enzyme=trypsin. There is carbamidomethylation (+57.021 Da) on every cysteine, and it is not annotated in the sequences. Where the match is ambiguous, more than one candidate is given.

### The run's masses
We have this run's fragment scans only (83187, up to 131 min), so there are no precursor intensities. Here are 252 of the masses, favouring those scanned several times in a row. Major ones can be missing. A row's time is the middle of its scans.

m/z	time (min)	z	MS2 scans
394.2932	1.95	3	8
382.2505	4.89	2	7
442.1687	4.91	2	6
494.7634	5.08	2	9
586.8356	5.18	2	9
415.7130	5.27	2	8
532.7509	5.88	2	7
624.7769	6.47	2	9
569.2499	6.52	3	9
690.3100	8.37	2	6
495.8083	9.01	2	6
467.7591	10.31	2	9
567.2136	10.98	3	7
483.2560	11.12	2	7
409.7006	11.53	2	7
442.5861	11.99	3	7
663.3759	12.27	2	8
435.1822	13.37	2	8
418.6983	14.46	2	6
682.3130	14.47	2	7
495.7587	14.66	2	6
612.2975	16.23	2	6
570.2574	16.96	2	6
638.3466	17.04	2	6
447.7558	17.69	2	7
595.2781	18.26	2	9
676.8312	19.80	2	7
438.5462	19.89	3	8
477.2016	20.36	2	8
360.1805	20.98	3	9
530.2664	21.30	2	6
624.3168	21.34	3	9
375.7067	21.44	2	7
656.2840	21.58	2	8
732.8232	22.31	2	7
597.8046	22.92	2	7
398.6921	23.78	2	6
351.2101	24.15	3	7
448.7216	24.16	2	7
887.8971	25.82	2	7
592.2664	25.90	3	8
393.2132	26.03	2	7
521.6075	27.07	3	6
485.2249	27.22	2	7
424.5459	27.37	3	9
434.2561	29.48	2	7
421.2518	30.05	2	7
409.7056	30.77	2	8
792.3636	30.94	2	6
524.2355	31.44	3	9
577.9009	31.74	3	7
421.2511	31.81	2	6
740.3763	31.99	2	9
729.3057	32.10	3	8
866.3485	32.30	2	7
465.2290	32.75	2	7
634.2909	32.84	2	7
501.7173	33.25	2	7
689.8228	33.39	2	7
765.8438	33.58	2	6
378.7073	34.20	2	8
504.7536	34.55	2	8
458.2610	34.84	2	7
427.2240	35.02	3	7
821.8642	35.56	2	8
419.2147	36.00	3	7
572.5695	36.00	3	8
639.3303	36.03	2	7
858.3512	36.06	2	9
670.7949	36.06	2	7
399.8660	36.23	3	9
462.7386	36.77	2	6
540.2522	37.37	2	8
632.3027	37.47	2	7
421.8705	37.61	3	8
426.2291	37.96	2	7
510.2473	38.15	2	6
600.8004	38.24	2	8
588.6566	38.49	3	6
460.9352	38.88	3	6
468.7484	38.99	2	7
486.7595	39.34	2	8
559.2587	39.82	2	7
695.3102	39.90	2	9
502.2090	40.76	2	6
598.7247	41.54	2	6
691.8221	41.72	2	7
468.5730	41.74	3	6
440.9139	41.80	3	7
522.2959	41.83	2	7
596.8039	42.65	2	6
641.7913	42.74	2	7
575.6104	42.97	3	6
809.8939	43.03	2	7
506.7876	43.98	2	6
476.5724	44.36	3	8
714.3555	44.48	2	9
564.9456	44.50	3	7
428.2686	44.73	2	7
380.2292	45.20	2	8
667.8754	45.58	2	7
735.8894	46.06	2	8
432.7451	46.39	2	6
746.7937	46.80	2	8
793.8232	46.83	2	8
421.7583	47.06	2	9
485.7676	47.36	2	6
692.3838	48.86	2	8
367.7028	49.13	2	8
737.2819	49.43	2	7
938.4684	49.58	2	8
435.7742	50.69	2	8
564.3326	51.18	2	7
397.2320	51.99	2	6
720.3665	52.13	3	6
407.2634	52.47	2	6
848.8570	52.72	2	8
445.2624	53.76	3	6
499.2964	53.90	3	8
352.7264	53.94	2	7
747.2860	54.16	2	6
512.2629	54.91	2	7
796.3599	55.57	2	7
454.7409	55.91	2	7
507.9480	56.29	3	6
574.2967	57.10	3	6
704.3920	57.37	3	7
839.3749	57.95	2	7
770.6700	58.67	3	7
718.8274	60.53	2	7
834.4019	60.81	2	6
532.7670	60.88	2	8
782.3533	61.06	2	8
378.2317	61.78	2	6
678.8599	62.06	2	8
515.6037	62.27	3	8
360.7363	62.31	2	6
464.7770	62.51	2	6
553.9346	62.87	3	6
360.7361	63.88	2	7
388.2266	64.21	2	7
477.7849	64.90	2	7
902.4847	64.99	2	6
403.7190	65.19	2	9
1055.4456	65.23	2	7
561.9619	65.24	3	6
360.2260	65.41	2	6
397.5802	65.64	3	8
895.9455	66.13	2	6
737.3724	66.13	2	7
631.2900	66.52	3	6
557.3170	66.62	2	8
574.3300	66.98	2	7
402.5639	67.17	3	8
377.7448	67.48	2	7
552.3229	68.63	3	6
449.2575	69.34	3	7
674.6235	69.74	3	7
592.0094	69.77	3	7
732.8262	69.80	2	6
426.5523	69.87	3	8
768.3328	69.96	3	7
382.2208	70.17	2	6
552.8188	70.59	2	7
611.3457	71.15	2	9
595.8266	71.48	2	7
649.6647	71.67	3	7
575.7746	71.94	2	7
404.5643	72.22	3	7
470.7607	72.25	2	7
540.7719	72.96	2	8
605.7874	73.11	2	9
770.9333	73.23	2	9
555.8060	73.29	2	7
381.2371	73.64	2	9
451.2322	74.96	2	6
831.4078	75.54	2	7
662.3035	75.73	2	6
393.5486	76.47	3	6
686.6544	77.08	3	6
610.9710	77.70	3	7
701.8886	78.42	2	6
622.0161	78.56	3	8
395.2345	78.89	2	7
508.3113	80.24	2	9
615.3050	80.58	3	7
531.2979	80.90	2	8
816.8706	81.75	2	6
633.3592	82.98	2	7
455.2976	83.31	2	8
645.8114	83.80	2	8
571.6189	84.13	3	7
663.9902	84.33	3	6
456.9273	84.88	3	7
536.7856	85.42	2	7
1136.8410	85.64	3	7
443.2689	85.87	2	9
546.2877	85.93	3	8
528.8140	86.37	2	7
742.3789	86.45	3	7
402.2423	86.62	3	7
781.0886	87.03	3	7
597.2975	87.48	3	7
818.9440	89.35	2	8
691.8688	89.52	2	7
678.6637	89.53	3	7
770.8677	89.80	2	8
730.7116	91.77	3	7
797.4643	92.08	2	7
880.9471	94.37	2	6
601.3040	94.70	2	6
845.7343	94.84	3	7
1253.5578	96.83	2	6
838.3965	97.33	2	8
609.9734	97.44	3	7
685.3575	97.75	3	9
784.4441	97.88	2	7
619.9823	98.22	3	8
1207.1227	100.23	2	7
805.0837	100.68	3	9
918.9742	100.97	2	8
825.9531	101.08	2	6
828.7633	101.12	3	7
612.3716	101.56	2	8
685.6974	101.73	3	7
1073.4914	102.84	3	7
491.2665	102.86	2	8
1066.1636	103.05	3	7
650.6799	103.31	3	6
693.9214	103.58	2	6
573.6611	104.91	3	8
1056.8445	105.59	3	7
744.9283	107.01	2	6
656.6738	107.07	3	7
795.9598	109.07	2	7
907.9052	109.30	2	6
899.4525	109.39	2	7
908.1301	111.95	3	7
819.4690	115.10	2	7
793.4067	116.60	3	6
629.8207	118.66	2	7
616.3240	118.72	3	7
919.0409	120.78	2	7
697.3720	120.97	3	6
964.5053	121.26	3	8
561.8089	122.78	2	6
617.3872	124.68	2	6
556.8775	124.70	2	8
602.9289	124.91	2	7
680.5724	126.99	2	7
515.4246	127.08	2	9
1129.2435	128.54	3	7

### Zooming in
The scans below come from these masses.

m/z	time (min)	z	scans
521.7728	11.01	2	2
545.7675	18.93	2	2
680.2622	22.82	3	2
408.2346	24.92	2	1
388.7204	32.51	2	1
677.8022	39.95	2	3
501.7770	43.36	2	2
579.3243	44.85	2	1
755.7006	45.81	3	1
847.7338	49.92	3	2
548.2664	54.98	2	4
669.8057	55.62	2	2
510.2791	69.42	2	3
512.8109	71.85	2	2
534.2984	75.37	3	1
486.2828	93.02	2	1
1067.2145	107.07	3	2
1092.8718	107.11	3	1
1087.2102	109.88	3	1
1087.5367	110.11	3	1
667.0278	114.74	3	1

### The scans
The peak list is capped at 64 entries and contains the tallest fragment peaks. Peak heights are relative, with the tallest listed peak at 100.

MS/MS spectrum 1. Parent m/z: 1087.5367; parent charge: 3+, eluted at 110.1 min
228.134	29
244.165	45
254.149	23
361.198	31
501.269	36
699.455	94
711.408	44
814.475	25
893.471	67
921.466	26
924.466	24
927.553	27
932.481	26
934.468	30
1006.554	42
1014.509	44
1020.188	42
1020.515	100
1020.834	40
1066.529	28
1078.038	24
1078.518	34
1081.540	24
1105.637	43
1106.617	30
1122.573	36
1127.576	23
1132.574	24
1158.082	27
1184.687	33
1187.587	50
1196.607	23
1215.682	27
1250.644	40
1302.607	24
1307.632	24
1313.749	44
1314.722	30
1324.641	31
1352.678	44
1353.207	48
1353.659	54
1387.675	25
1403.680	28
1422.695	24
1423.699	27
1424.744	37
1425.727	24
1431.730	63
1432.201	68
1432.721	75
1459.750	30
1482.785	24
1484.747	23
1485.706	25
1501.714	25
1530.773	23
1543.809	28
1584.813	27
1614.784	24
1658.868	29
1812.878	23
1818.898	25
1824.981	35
ID: NSPVGTGFN(deam)AANGEWVDMVESGIIDPVKVTR (prob. 80%)
Explained peaks: 254.149 internal PVG, 699.455 y6, 814.475 y7, 927.553 y8, 1081.540 p-H2O^3, 1122.573 y20^2, 1158.082 y21^2, 1184.687 y11, 1313.749 y12, 1324.641 y24^2, 1403.680 y26^2, 1423.699 y27-NH3^2, 1432.201 y27^2, 1658.868 y15

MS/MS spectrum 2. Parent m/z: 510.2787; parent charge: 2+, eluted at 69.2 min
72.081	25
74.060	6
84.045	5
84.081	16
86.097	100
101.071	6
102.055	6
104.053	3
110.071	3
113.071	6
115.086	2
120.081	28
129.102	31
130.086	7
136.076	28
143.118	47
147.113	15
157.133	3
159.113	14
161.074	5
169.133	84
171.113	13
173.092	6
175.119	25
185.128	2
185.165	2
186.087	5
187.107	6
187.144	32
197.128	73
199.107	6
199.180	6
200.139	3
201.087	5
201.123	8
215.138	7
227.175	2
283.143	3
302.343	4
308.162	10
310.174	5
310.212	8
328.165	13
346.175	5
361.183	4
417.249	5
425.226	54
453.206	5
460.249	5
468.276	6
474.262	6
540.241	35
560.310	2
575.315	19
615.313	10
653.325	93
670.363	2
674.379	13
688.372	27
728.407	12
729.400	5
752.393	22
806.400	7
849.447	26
ID: GIPVISYDR (prob. 99%)
Explained peaks: 72.081 imm. V, 86.097 imm. L/I, 136.076 imm. Y, 143.118 a2, 169.133 internal PV-CO, 171.113 b2, 175.119 y1, 197.128 internal PV, 201.123 internal IS, 310.212 internal IPV, 425.226 y7^2, 453.206 y3, 540.241 y4, 560.310 internal PVISY, 653.325 y5, 752.393 y6, 849.447 y7

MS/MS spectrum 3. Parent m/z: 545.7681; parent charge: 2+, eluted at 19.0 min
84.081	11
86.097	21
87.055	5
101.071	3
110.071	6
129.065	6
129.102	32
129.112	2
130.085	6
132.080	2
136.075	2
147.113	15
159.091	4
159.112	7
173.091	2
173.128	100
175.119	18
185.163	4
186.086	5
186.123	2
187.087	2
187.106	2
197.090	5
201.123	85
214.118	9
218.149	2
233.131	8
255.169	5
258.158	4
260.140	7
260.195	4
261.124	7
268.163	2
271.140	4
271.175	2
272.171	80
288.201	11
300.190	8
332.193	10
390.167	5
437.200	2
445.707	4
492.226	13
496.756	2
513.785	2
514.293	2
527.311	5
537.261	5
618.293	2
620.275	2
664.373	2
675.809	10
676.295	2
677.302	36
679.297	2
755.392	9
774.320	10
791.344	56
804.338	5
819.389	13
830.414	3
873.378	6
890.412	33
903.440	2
ID: SLVNGQCGGAK (prob. 99%)
Explained peaks: 84.081 imm. K-NH3, 86.097 imm. L/I, 87.055 imm. N, 101.071 imm. Q, 129.065 internal GA, 129.102 y1-H2O, 130.085 y1-NH3, 147.113 y1, 173.128 a2, 186.086 internal GQ, 186.123 internal VN-CO, 201.123 b2, 214.118 internal VN, 218.149 y2, 271.140 internal VNG, 300.190 b3, 332.193 y4, 437.200 y9-NH3^2, 445.707 y9^2, 492.226 y5, 537.261 p-NH3^2, 620.275 y6, 677.302 y7, 774.320 y8-NH3, 791.344 y8, 873.378 b9, 890.412 y9

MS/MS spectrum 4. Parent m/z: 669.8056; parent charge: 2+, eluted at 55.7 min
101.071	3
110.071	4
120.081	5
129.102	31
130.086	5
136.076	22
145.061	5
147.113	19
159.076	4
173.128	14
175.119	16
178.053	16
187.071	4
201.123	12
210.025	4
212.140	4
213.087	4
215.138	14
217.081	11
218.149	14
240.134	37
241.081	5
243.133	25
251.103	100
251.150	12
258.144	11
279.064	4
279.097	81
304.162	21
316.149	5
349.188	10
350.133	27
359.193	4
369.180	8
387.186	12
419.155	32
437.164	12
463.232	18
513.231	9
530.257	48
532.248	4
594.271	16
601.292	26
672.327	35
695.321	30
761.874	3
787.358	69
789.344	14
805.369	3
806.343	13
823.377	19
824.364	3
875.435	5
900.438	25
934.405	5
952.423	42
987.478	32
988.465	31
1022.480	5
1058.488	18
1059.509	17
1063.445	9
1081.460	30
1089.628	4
ID: GSLEEQTMNMAK (prob. 99%)
Explained peaks: 101.071 imm. Q, 129.102 y1-H2O, 130.086 y1-NH3, 145.061 b2, 147.113 y1, 201.123 y2-NH3, 218.149 y2, 240.134 b3-H2O, 258.144 b3, 349.188 y3, 359.193 a4, 369.180 b4-H2O, 387.186 b4, 463.232 y4, 594.271 y5, 695.321 y6, 805.369 y7-H2O, 806.343 y7-NH3, 823.377 y7, 934.405 y8-H2O, 952.423 y8, 1063.445 y9-H2O, 1081.460 y9

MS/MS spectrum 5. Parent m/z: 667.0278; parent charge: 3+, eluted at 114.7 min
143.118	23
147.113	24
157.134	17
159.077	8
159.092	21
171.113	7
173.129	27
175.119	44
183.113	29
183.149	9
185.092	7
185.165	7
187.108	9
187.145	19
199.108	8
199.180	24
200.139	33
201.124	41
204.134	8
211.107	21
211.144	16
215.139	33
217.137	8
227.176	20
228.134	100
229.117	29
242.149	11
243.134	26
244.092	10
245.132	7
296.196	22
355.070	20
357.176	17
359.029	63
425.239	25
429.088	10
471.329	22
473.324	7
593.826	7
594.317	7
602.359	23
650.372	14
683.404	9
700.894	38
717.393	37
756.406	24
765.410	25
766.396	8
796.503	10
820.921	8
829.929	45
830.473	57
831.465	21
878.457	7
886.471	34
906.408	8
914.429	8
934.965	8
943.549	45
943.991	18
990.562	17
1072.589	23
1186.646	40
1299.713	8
ID: INLEETLNELLDEAVKR (prob. 99%)
Explained peaks: 143.118 internal AV-CO, 171.113 internal AV, 175.119 y1, 187.145 internal TL-CO, 199.180 internal LL-CO, 200.139 a2, 201.124 internal LD-CO, 211.107 b2-NH3, 215.139 internal TL, 227.176 internal LL, 228.134 b2, 229.117 internal LD, 243.134 internal LE, 244.092 internal NE, 357.176 internal NLE, 473.324 y4, 593.826 y10^2, 602.359 y5, 650.372 y11^2, 700.894 y12^2, 717.393 y6, 756.406 y13-H2O^2, 765.410 y13^2, 820.921 y14-H2O^2, 829.929 y14^2, 830.473 y7, 886.471 y15^2, 943.549 y8, 1072.589 y9, 1186.646 y10, 1299.713 y11

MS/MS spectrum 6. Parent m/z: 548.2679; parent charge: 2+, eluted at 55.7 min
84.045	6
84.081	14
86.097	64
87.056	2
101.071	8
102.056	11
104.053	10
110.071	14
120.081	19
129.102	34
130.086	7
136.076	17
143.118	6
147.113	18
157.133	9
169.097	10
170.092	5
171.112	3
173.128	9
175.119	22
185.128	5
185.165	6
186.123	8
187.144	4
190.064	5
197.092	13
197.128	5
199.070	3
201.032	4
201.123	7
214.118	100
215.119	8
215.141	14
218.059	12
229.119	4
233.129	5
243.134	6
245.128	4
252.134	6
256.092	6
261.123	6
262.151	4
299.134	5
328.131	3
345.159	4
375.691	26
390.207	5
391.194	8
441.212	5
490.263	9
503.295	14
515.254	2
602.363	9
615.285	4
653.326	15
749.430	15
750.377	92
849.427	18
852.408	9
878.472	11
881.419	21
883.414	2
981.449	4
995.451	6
ID: GCEFVLQSR (prob. 99%)
Explained peaks: 84.045 imm. E-H2O, 86.097 imm. L/I, 101.071 imm. Q, 102.056 imm. E, 120.081 imm. F, 175.119 y1, 190.064 a2, 218.059 b2, 262.151 y2, 390.207 y3, 503.295 y4, 602.363 y5, 749.430 y6, 878.472 y7
Apparently also in the isolation window: VNMPYVSER (2+), giving 214.118 b2, 345.159 b3, 391.194 y3, 490.263 y4, 653.326 y5, 750.377 y6, 881.419 y7

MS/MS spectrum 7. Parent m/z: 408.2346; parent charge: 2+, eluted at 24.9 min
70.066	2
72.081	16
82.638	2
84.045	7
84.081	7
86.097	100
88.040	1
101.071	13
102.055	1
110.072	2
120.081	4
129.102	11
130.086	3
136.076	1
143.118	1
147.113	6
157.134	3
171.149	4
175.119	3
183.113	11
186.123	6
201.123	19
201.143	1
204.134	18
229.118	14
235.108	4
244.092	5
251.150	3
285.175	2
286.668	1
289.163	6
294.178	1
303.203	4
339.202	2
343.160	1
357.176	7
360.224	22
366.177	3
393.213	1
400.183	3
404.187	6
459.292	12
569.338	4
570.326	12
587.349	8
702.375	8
ID: LDQVGVGK (prob. 99%)
Explained peaks: 72.081 imm. V, 84.045 imm. Q-NH3, 84.081 imm. K-NH3, 86.097 imm. L/I, 88.040 imm. D, 101.071 imm. Q, 129.102 y1-H2O, 130.086 y1-NH3, 147.113 y1, 186.123 y2-H2O, 201.123 a2, 204.134 y2, 229.118 b2, 244.092 internal DQ, 294.178 y6^2, 303.203 y3, 343.160 internal DQV, 357.176 b3, 360.224 y4, 400.183 internal DQVG, 459.292 y5, 570.326 y6-NH3, 587.349 y6, 702.375 y7

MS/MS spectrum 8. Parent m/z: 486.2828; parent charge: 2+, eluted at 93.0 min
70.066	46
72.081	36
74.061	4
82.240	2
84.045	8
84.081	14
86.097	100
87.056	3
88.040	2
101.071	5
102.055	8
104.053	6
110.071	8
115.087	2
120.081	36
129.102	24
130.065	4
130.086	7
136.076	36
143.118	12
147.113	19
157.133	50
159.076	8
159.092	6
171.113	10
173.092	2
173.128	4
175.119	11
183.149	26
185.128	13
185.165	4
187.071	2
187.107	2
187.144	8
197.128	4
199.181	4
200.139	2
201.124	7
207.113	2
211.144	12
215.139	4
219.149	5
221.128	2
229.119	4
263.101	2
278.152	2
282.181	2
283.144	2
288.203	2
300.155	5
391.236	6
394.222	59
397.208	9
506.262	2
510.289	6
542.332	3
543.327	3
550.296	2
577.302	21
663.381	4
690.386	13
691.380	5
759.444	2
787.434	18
ID: AIPLADLMK (prob. 99%)
Explained peaks: 70.066 imm. P, 84.081 imm. K-NH3, 86.097 imm. L/I, 88.040 imm. D, 104.053 imm. M, 129.102 y1-H2O, 130.086 y1-NH3, 147.113 y1, 157.133 a2, 159.076 internal AD-CO, 183.149 internal IP-CO, 185.128 b2, 187.071 internal AD, 201.124 internal DL-CO, 211.144 internal IP, 229.119 internal DL, 278.152 y2, 282.181 b3, 300.155 internal LAD, 391.236 y3, 394.222 y7^2, 397.208 internal PLAD, 506.262 y4, 510.289 internal PLADL, 577.302 y5, 690.386 y6, 787.434 y7

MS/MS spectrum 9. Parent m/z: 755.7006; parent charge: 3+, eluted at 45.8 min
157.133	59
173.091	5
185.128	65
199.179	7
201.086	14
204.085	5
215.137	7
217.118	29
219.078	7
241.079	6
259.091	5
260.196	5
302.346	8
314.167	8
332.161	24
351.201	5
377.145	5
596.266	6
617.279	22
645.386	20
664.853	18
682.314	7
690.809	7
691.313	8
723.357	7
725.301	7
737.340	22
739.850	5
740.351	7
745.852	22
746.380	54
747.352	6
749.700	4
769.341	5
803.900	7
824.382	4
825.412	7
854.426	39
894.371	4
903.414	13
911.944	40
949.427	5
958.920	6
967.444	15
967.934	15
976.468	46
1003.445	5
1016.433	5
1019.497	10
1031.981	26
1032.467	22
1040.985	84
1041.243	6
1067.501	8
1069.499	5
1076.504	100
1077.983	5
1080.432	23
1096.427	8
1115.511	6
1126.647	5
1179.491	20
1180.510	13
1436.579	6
ID: IAEEDTDYSDRPLDEQKIK (prob. 99%)
Explained peaks: 157.133 a2, 173.091 internal AE-CO, 185.128 b2, 201.086 internal AE, 241.079 internal EE-H2O, 259.091 internal EE, 260.196 y2, 314.167 b3, 645.386 y5, 664.853 y11^2, 746.380 y12^2, 749.700 p-H2O^3, 803.900 y13^2, 854.426 y14^2, 903.414 y15-NH3^2, 911.944 y15^2, 967.444 y16-H2O^2, 967.934 y16-NH3^2, 976.468 y16^2, 1003.445 b17^2, 1031.981 y17-H2O^2, 1032.467 y17-NH3^2, 1040.985 y17^2, 1067.501 y18-H2O^2, 1076.504 y18^2, 1126.647 y9

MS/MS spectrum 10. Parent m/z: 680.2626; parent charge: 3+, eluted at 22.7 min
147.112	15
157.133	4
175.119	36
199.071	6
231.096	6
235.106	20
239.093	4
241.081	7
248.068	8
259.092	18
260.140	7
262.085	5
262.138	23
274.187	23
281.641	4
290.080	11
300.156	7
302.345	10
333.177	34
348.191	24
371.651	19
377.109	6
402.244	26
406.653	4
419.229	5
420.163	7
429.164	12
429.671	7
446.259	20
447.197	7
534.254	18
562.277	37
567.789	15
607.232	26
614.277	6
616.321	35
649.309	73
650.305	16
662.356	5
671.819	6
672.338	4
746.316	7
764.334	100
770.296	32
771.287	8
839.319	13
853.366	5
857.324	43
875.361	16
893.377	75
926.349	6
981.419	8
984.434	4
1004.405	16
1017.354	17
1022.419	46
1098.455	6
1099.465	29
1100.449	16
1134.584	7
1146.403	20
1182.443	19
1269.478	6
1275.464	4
ID: KTGCCYSCEEDSCQVR (prob. 99%)
Explained peaks: 175.119 y1, 231.096 internal EE-CO, 241.081 internal EE-H2O, 248.068 internal SC, 259.092 internal EE, 262.085 internal CE-CO, 274.187 y2, 281.641 y4^2, 290.080 internal CE, 377.109 internal SCE, 402.244 y3, 420.163 b7-H2O^2, 429.164 b7^2, 447.197 b4, 562.277 y4, 607.232 b5, 649.309 y5, 746.316 y6-H2O, 764.334 y6, 770.296 b6, 839.319 b7-H2O, 857.324 b7, 875.361 y7-H2O, 893.377 y7, 1004.405 y8-H2O, 1017.354 b8, 1022.419 y8, 1146.403 b9, 1182.443 y9, 1269.478 y10

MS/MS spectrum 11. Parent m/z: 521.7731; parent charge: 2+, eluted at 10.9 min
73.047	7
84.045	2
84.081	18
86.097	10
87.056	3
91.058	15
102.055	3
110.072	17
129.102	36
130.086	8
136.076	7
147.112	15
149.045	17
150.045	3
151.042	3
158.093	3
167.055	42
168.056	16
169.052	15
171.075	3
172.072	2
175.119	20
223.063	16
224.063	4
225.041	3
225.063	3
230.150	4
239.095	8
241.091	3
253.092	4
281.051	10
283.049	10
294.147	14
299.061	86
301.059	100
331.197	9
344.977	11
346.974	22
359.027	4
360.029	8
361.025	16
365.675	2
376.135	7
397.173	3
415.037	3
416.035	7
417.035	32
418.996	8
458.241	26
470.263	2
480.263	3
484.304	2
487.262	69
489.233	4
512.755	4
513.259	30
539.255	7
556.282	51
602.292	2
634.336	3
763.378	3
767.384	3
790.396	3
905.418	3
ID: NGLRDPNTR (prob. 65%)
Explained peaks: 86.097 imm. L/I, 87.056 a1, 158.093 y1-NH3, 172.072 b2, 175.119 y1, 487.262 y4, 513.259 p-NH3^2, 539.255 b5-NH3, 556.282 b5, 602.292 y5, 767.384 b7

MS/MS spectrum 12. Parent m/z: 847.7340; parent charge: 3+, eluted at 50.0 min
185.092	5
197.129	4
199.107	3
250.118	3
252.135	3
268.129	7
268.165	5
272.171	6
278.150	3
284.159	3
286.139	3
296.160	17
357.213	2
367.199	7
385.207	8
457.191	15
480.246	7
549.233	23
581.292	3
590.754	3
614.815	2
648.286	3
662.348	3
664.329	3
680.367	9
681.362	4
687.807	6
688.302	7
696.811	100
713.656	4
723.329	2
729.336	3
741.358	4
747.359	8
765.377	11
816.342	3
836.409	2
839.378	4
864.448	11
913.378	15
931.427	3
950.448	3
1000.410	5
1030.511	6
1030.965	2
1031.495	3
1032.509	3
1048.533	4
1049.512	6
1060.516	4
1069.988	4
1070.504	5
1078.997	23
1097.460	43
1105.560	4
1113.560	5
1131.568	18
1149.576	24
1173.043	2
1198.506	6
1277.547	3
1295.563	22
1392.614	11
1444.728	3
ID: VPSTPPTPSPSTPPTPSPSCCHPR (prob. 98%)
Explained peaks: 185.092 internal PS, 197.129 b2, 199.107 internal TP, 268.129 internal PST-H2O, 272.171 y2, 278.150 internal TPP-H2O, 284.159 b3, 286.139 internal PST, 296.160 internal TPP, 357.213 a4, 367.199 b4-H2O, 385.207 b4, 457.191 y7^2, 480.246 internal PSTPP, 549.233 y9^2, 581.292 internal PSTPPT, 590.754 y10-H2O^2, 648.286 y11^2, 662.348 b7-H2O, 680.367 b7, 687.807 y12-H2O^2, 688.302 y12-NH3^2, 696.811 y12^2, 839.378 y15^2, 864.448 b9, 913.378 y7, 931.427 y17^2, 1000.410 y8, 1030.511 b11-H2O, 1048.533 b11, 1069.988 y20-H2O^2, 1078.997 y20^2, 1097.460 y9, 1131.568 b12-H2O, 1149.576 b12, 1173.043 y22^2, 1198.506 y10, 1277.547 y11-H2O, 1295.563 y11, 1392.614 y12, 1444.728 b15

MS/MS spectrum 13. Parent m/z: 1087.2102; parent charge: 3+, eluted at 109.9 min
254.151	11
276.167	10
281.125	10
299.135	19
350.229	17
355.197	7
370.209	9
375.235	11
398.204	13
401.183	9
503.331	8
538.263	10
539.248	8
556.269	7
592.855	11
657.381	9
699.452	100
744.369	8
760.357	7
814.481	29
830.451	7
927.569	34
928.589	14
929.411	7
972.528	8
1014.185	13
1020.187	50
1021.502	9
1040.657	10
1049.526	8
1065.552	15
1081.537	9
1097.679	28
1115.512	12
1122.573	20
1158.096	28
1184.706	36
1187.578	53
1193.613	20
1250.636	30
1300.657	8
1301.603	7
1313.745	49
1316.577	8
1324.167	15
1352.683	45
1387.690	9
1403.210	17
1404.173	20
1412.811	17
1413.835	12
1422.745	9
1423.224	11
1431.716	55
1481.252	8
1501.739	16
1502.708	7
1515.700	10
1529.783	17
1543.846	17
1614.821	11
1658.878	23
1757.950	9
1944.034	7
ID: NSPVGTGFNAANGEWVDMVESGIIDPVKVTR (prob. 99%)
Explained peaks: 254.151 internal PVG, 276.167 y2, 281.125 b3-H2O, 299.135 b3, 350.229 y6^2, 355.197 internal PVGT, 370.209 a4, 375.235 y3, 398.204 b4, 401.183 internal WVD, 503.331 y4, 538.263 b6-H2O, 539.248 b6-NH3, 556.269 b6, 592.855 y11^2, 657.381 y12^2, 699.452 y6, 760.357 b8, 814.481 y7, 927.569 y8, 972.528 y17^2, 1020.187 y29^3, 1040.657 y9, 1065.552 y19^2, 1081.537 p-NH3^3, 1097.679 y10, 1122.573 y20^2, 1158.096 y21^2, 1184.706 y11, 1193.613 y22^2, 1250.636 y23^2, 1313.745 y12, 1316.577 b14, 1324.167 y24^2, 1352.683 y25^2, 1403.210 y26^2, 1412.811 y13, 1431.716 y27^2, 1481.252 y28^2, 1529.783 y29^2, 1543.846 y14, 1658.878 y15, 1757.950 y16, 1944.034 y17

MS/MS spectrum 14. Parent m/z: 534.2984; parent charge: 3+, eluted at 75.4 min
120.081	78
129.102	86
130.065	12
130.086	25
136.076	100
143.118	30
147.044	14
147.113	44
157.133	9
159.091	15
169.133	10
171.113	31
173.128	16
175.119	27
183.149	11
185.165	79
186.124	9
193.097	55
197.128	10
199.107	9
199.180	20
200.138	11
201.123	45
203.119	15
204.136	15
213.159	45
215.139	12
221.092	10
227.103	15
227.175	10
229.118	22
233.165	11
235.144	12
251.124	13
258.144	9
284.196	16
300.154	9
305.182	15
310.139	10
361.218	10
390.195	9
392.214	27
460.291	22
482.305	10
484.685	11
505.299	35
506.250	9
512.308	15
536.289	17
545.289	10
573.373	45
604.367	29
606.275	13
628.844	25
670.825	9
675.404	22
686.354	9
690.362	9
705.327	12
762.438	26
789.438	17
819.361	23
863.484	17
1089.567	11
ID: IVAVEPETSAVLSTGK (prob. 99%)
Explained peaks: 129.102 y1-H2O, 130.086 y1-NH3, 147.113 y1, 185.165 a2, 186.124 y2-H2O, 204.136 y2, 213.159 b2, 258.144 internal SAV, 284.196 b3, 300.154 internal AVE, 305.182 y3, 392.214 y4, 505.299 y5, 512.308 b5, 536.289 y11-H2O^2, 545.289 y11^2, 604.367 y6, 675.404 y7, 686.354 y14-NH3^2, 762.438 y8, 863.484 y9, 1089.567 y11

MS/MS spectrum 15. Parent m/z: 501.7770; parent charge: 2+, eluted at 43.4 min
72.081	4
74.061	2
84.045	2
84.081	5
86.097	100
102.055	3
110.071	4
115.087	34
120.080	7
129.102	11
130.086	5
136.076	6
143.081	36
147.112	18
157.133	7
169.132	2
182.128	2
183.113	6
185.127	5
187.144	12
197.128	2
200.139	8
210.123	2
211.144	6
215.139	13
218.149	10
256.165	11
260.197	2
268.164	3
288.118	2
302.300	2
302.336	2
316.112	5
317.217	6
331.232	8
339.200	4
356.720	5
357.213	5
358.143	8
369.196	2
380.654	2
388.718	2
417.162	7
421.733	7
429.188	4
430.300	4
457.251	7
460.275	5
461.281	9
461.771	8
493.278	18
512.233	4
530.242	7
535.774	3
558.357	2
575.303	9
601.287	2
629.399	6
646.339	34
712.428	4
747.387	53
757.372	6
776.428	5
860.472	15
ID: AALTADEIAK (prob. 99%)
Explained peaks: 74.061 imm. T, 84.045 imm. E-H2O, 84.081 imm. K-NH3, 86.097 imm. L/I, 102.055 imm. E, 115.087 a2, 129.102 y1-H2O, 130.086 y1-NH3, 143.081 b2, 147.112 y1, 157.133 internal AL-CO, 185.127 internal AL, 187.144 internal LT-CO, 197.128 internal LT-H2O, 200.139 y2-H2O, 215.139 internal LT, 218.149 y2, 256.165 b3, 288.118 internal TAD, 316.112 internal ADE, 331.232 y3, 339.200 b4-H2O, 357.213 b4, 417.162 internal TADE, 421.733 y8-H2O^2, 457.251 y9-H2O^2, 460.275 y4, 575.303 y5, 646.339 y6, 747.387 y7, 860.472 y8

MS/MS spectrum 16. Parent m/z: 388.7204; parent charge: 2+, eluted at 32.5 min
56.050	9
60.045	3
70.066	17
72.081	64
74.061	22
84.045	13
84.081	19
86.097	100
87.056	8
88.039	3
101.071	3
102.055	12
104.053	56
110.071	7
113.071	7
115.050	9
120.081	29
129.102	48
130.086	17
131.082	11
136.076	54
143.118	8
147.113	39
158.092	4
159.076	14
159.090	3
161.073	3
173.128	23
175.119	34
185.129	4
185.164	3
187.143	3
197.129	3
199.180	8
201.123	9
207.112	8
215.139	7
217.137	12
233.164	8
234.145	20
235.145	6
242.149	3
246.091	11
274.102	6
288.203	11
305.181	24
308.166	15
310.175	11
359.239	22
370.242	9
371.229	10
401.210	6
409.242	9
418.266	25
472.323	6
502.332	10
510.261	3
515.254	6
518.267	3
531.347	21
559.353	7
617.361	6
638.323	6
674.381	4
ID: GGMIIASK (prob. 90%)
Explained peaks: 60.045 imm. S, 84.081 imm. K-NH3, 86.097 imm. L/I, 87.056 a2, 104.053 imm. M, 115.050 b2, 129.102 y1-H2O, 130.086 y1-NH3, 147.113 y1, 201.123 y4-NH3^2, 234.145 y2, 246.091 b3, 305.181 y3, 418.266 y4, 531.347 y5

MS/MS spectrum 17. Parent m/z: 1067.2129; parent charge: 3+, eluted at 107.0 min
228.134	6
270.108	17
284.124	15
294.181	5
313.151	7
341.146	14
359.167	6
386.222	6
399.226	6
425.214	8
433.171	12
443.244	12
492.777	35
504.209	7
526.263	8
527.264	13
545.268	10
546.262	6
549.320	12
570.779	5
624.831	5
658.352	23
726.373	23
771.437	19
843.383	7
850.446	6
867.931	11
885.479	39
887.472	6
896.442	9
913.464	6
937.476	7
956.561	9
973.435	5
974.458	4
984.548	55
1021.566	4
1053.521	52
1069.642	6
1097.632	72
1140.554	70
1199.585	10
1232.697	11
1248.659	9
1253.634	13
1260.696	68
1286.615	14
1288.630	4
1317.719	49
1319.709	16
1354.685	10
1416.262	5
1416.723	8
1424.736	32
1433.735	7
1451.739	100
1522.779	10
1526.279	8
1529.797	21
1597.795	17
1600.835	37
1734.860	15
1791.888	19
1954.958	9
ID: not identified

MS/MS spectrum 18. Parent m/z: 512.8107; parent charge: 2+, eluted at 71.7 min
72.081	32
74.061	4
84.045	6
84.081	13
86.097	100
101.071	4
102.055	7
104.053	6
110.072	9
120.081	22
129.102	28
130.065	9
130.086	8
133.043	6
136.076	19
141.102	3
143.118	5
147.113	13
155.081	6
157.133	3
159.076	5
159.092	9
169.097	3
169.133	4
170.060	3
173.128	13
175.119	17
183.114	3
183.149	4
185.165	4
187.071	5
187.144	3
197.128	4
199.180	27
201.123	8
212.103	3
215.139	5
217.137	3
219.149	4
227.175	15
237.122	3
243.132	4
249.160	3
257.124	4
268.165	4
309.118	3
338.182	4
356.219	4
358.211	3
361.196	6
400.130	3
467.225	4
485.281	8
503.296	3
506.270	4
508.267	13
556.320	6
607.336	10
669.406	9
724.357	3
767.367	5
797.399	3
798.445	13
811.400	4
ID: LLELAPNVR (prob. 98%)
Explained peaks: 72.081 imm. V, 84.045 imm. E-H2O, 86.097 imm. L/I, 102.055 imm. E, 141.102 internal AP-CO, 169.097 internal AP, 175.119 y1, 199.180 a2, 212.103 internal PN, 215.139 internal LE-CO, 227.175 b2, 243.132 internal LE, 356.219 b3, 485.281 y4, 556.320 y5, 669.406 y6, 798.445 y7

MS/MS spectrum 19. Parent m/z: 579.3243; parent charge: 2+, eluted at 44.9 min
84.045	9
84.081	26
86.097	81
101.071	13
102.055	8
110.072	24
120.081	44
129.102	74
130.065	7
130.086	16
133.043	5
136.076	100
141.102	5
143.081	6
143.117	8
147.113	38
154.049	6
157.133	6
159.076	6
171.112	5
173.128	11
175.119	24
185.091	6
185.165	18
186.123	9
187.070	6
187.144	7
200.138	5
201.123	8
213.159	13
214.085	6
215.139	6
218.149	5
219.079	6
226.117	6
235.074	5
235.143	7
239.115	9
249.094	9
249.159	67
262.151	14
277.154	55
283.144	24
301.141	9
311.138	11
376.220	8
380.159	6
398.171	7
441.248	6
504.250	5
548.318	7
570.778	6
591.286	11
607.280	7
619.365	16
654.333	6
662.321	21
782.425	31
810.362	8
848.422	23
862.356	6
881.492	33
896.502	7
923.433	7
ID: YLVYAAAMKK (prob. 99%)
Explained peaks: 84.081 imm. K-NH3, 86.097 imm. L/I, 129.102 y1-H2O, 130.086 y1-NH3, 136.076 imm. Y, 143.081 internal AA, 147.113 y1, 185.165 internal LV-CO, 213.159 internal LV, 249.159 a2, 277.154 b2, 376.220 b3, 441.248 y8^2, 548.318 y5, 619.365 y6, 782.425 y7, 881.492 y8

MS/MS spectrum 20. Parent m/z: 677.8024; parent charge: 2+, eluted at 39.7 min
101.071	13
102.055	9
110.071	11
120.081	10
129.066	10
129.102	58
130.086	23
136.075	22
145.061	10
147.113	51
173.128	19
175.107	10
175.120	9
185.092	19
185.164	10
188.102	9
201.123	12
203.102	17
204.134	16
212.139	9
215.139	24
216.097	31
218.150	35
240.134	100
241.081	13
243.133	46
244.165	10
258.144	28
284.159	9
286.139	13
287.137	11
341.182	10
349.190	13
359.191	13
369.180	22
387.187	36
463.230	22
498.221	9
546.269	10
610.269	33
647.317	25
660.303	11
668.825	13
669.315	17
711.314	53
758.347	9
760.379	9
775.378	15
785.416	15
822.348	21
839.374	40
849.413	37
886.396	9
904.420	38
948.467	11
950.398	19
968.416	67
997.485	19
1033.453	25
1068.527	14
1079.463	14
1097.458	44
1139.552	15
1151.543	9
Against scan 4, this peptide measures about 15.99 Da heavier. Recurring here: that scan's b2, b3, b4, y1, y2, y3 and y4. Moved by the same mass: scan 4's y5 to 610.269, y6 to 711.314, y7 to 839.374, y8 to 968.416, y9 to 1097.458.
ID: GSLEEQTM(ox)NMAK (prob. 99%)
Explained peaks: 101.071 imm. Q, 102.055 imm. E, 129.102 y1-H2O, 130.086 y1-NH3, 145.061 b2, 147.113 y1, 201.123 y2-NH3, 215.139 internal LE-CO, 218.150 y2, 240.134 b3-H2O, 243.133 internal LE, 258.144 b3, 349.190 y3, 359.191 a4, 369.180 b4-H2O, 387.187 b4, 463.230 y4, 498.221 b5-H2O, 546.269 y5-CH4SO, 610.269 y5, 647.317 y6-CH4SO, 711.314 y6, 775.378 y7-CH4SO, 822.348 y7-NH3, 839.374 y7, 904.420 y8-CH4SO, 950.398 y8-H2O, 968.416 y8, 1097.458 y9

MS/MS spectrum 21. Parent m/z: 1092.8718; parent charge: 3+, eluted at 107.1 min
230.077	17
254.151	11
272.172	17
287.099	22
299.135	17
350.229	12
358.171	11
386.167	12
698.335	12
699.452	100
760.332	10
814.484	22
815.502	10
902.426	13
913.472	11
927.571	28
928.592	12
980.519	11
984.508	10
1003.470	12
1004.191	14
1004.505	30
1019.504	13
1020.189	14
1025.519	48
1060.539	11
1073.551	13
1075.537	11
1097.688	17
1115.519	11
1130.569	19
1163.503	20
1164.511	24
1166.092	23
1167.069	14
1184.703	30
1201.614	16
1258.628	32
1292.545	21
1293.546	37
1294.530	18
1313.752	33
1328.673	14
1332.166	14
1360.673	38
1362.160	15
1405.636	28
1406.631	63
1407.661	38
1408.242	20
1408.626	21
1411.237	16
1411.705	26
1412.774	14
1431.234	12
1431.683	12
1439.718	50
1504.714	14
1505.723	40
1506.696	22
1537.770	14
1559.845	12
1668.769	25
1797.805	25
ID: NSPVGTGFNAANGEWVDM(ox)VESGIIDPVKVTR via the M+1 peak (prob. 95%)
Explained peaks: 254.151 internal PVG, 299.135 b3, 350.229 y6^2, 699.452 y6, 814.484 y7, 927.571 y8, 980.519 y17^2, 1025.519 y29^3, 1073.551 y19^2, 1097.688 y10, 1130.569 y20^2, 1166.092 y21^2, 1184.703 y11, 1201.614 y22^2, 1258.628 y23^2, 1313.752 y12, 1328.673 y25-CH4SO^2, 1332.166 y24^2, 1360.673 y25^2, 1439.718 y27^2, 1537.770 y29^2, 1559.845 y14

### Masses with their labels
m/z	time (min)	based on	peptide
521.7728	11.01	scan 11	NGLRDPNTR (uncertain)
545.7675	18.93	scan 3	SLVNGQCGGAK
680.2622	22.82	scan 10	KTGCCYSCEEDSCQVR
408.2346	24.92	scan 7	LDQVGVGK
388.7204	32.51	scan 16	GGMIIASK
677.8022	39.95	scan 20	GSLEEQTM(ox)NMAK
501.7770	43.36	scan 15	AALTADEIAK
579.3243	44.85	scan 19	YLVYAAAMKK
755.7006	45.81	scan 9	IAEEDTDYSDRPLDEQKIK
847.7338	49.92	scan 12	VPSTPPTPSPSTPPTPSPSCCHPR
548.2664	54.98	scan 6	GCEFVLQSR
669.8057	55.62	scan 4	GSLEEQTMNMAK
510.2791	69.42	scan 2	GIPVISYDR
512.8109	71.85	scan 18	LLELAPNVR
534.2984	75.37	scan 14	IVAVEPETSAVLSTGK
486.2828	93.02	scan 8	AIPLADLMK
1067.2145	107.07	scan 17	unassigned
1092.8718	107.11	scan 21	NSPVGTGFNAANGEWVDM(ox)VESGIIDPVKVTR via the M+1 peak
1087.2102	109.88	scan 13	NSPVGTGFNAANGEWVDMVESGIIDPVKVTR
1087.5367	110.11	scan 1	NSPVGTGFN(deam)AANGEWVDMVESGIIDPVKVTR (uncertain)
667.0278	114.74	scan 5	INLEETLNELLDEAVKR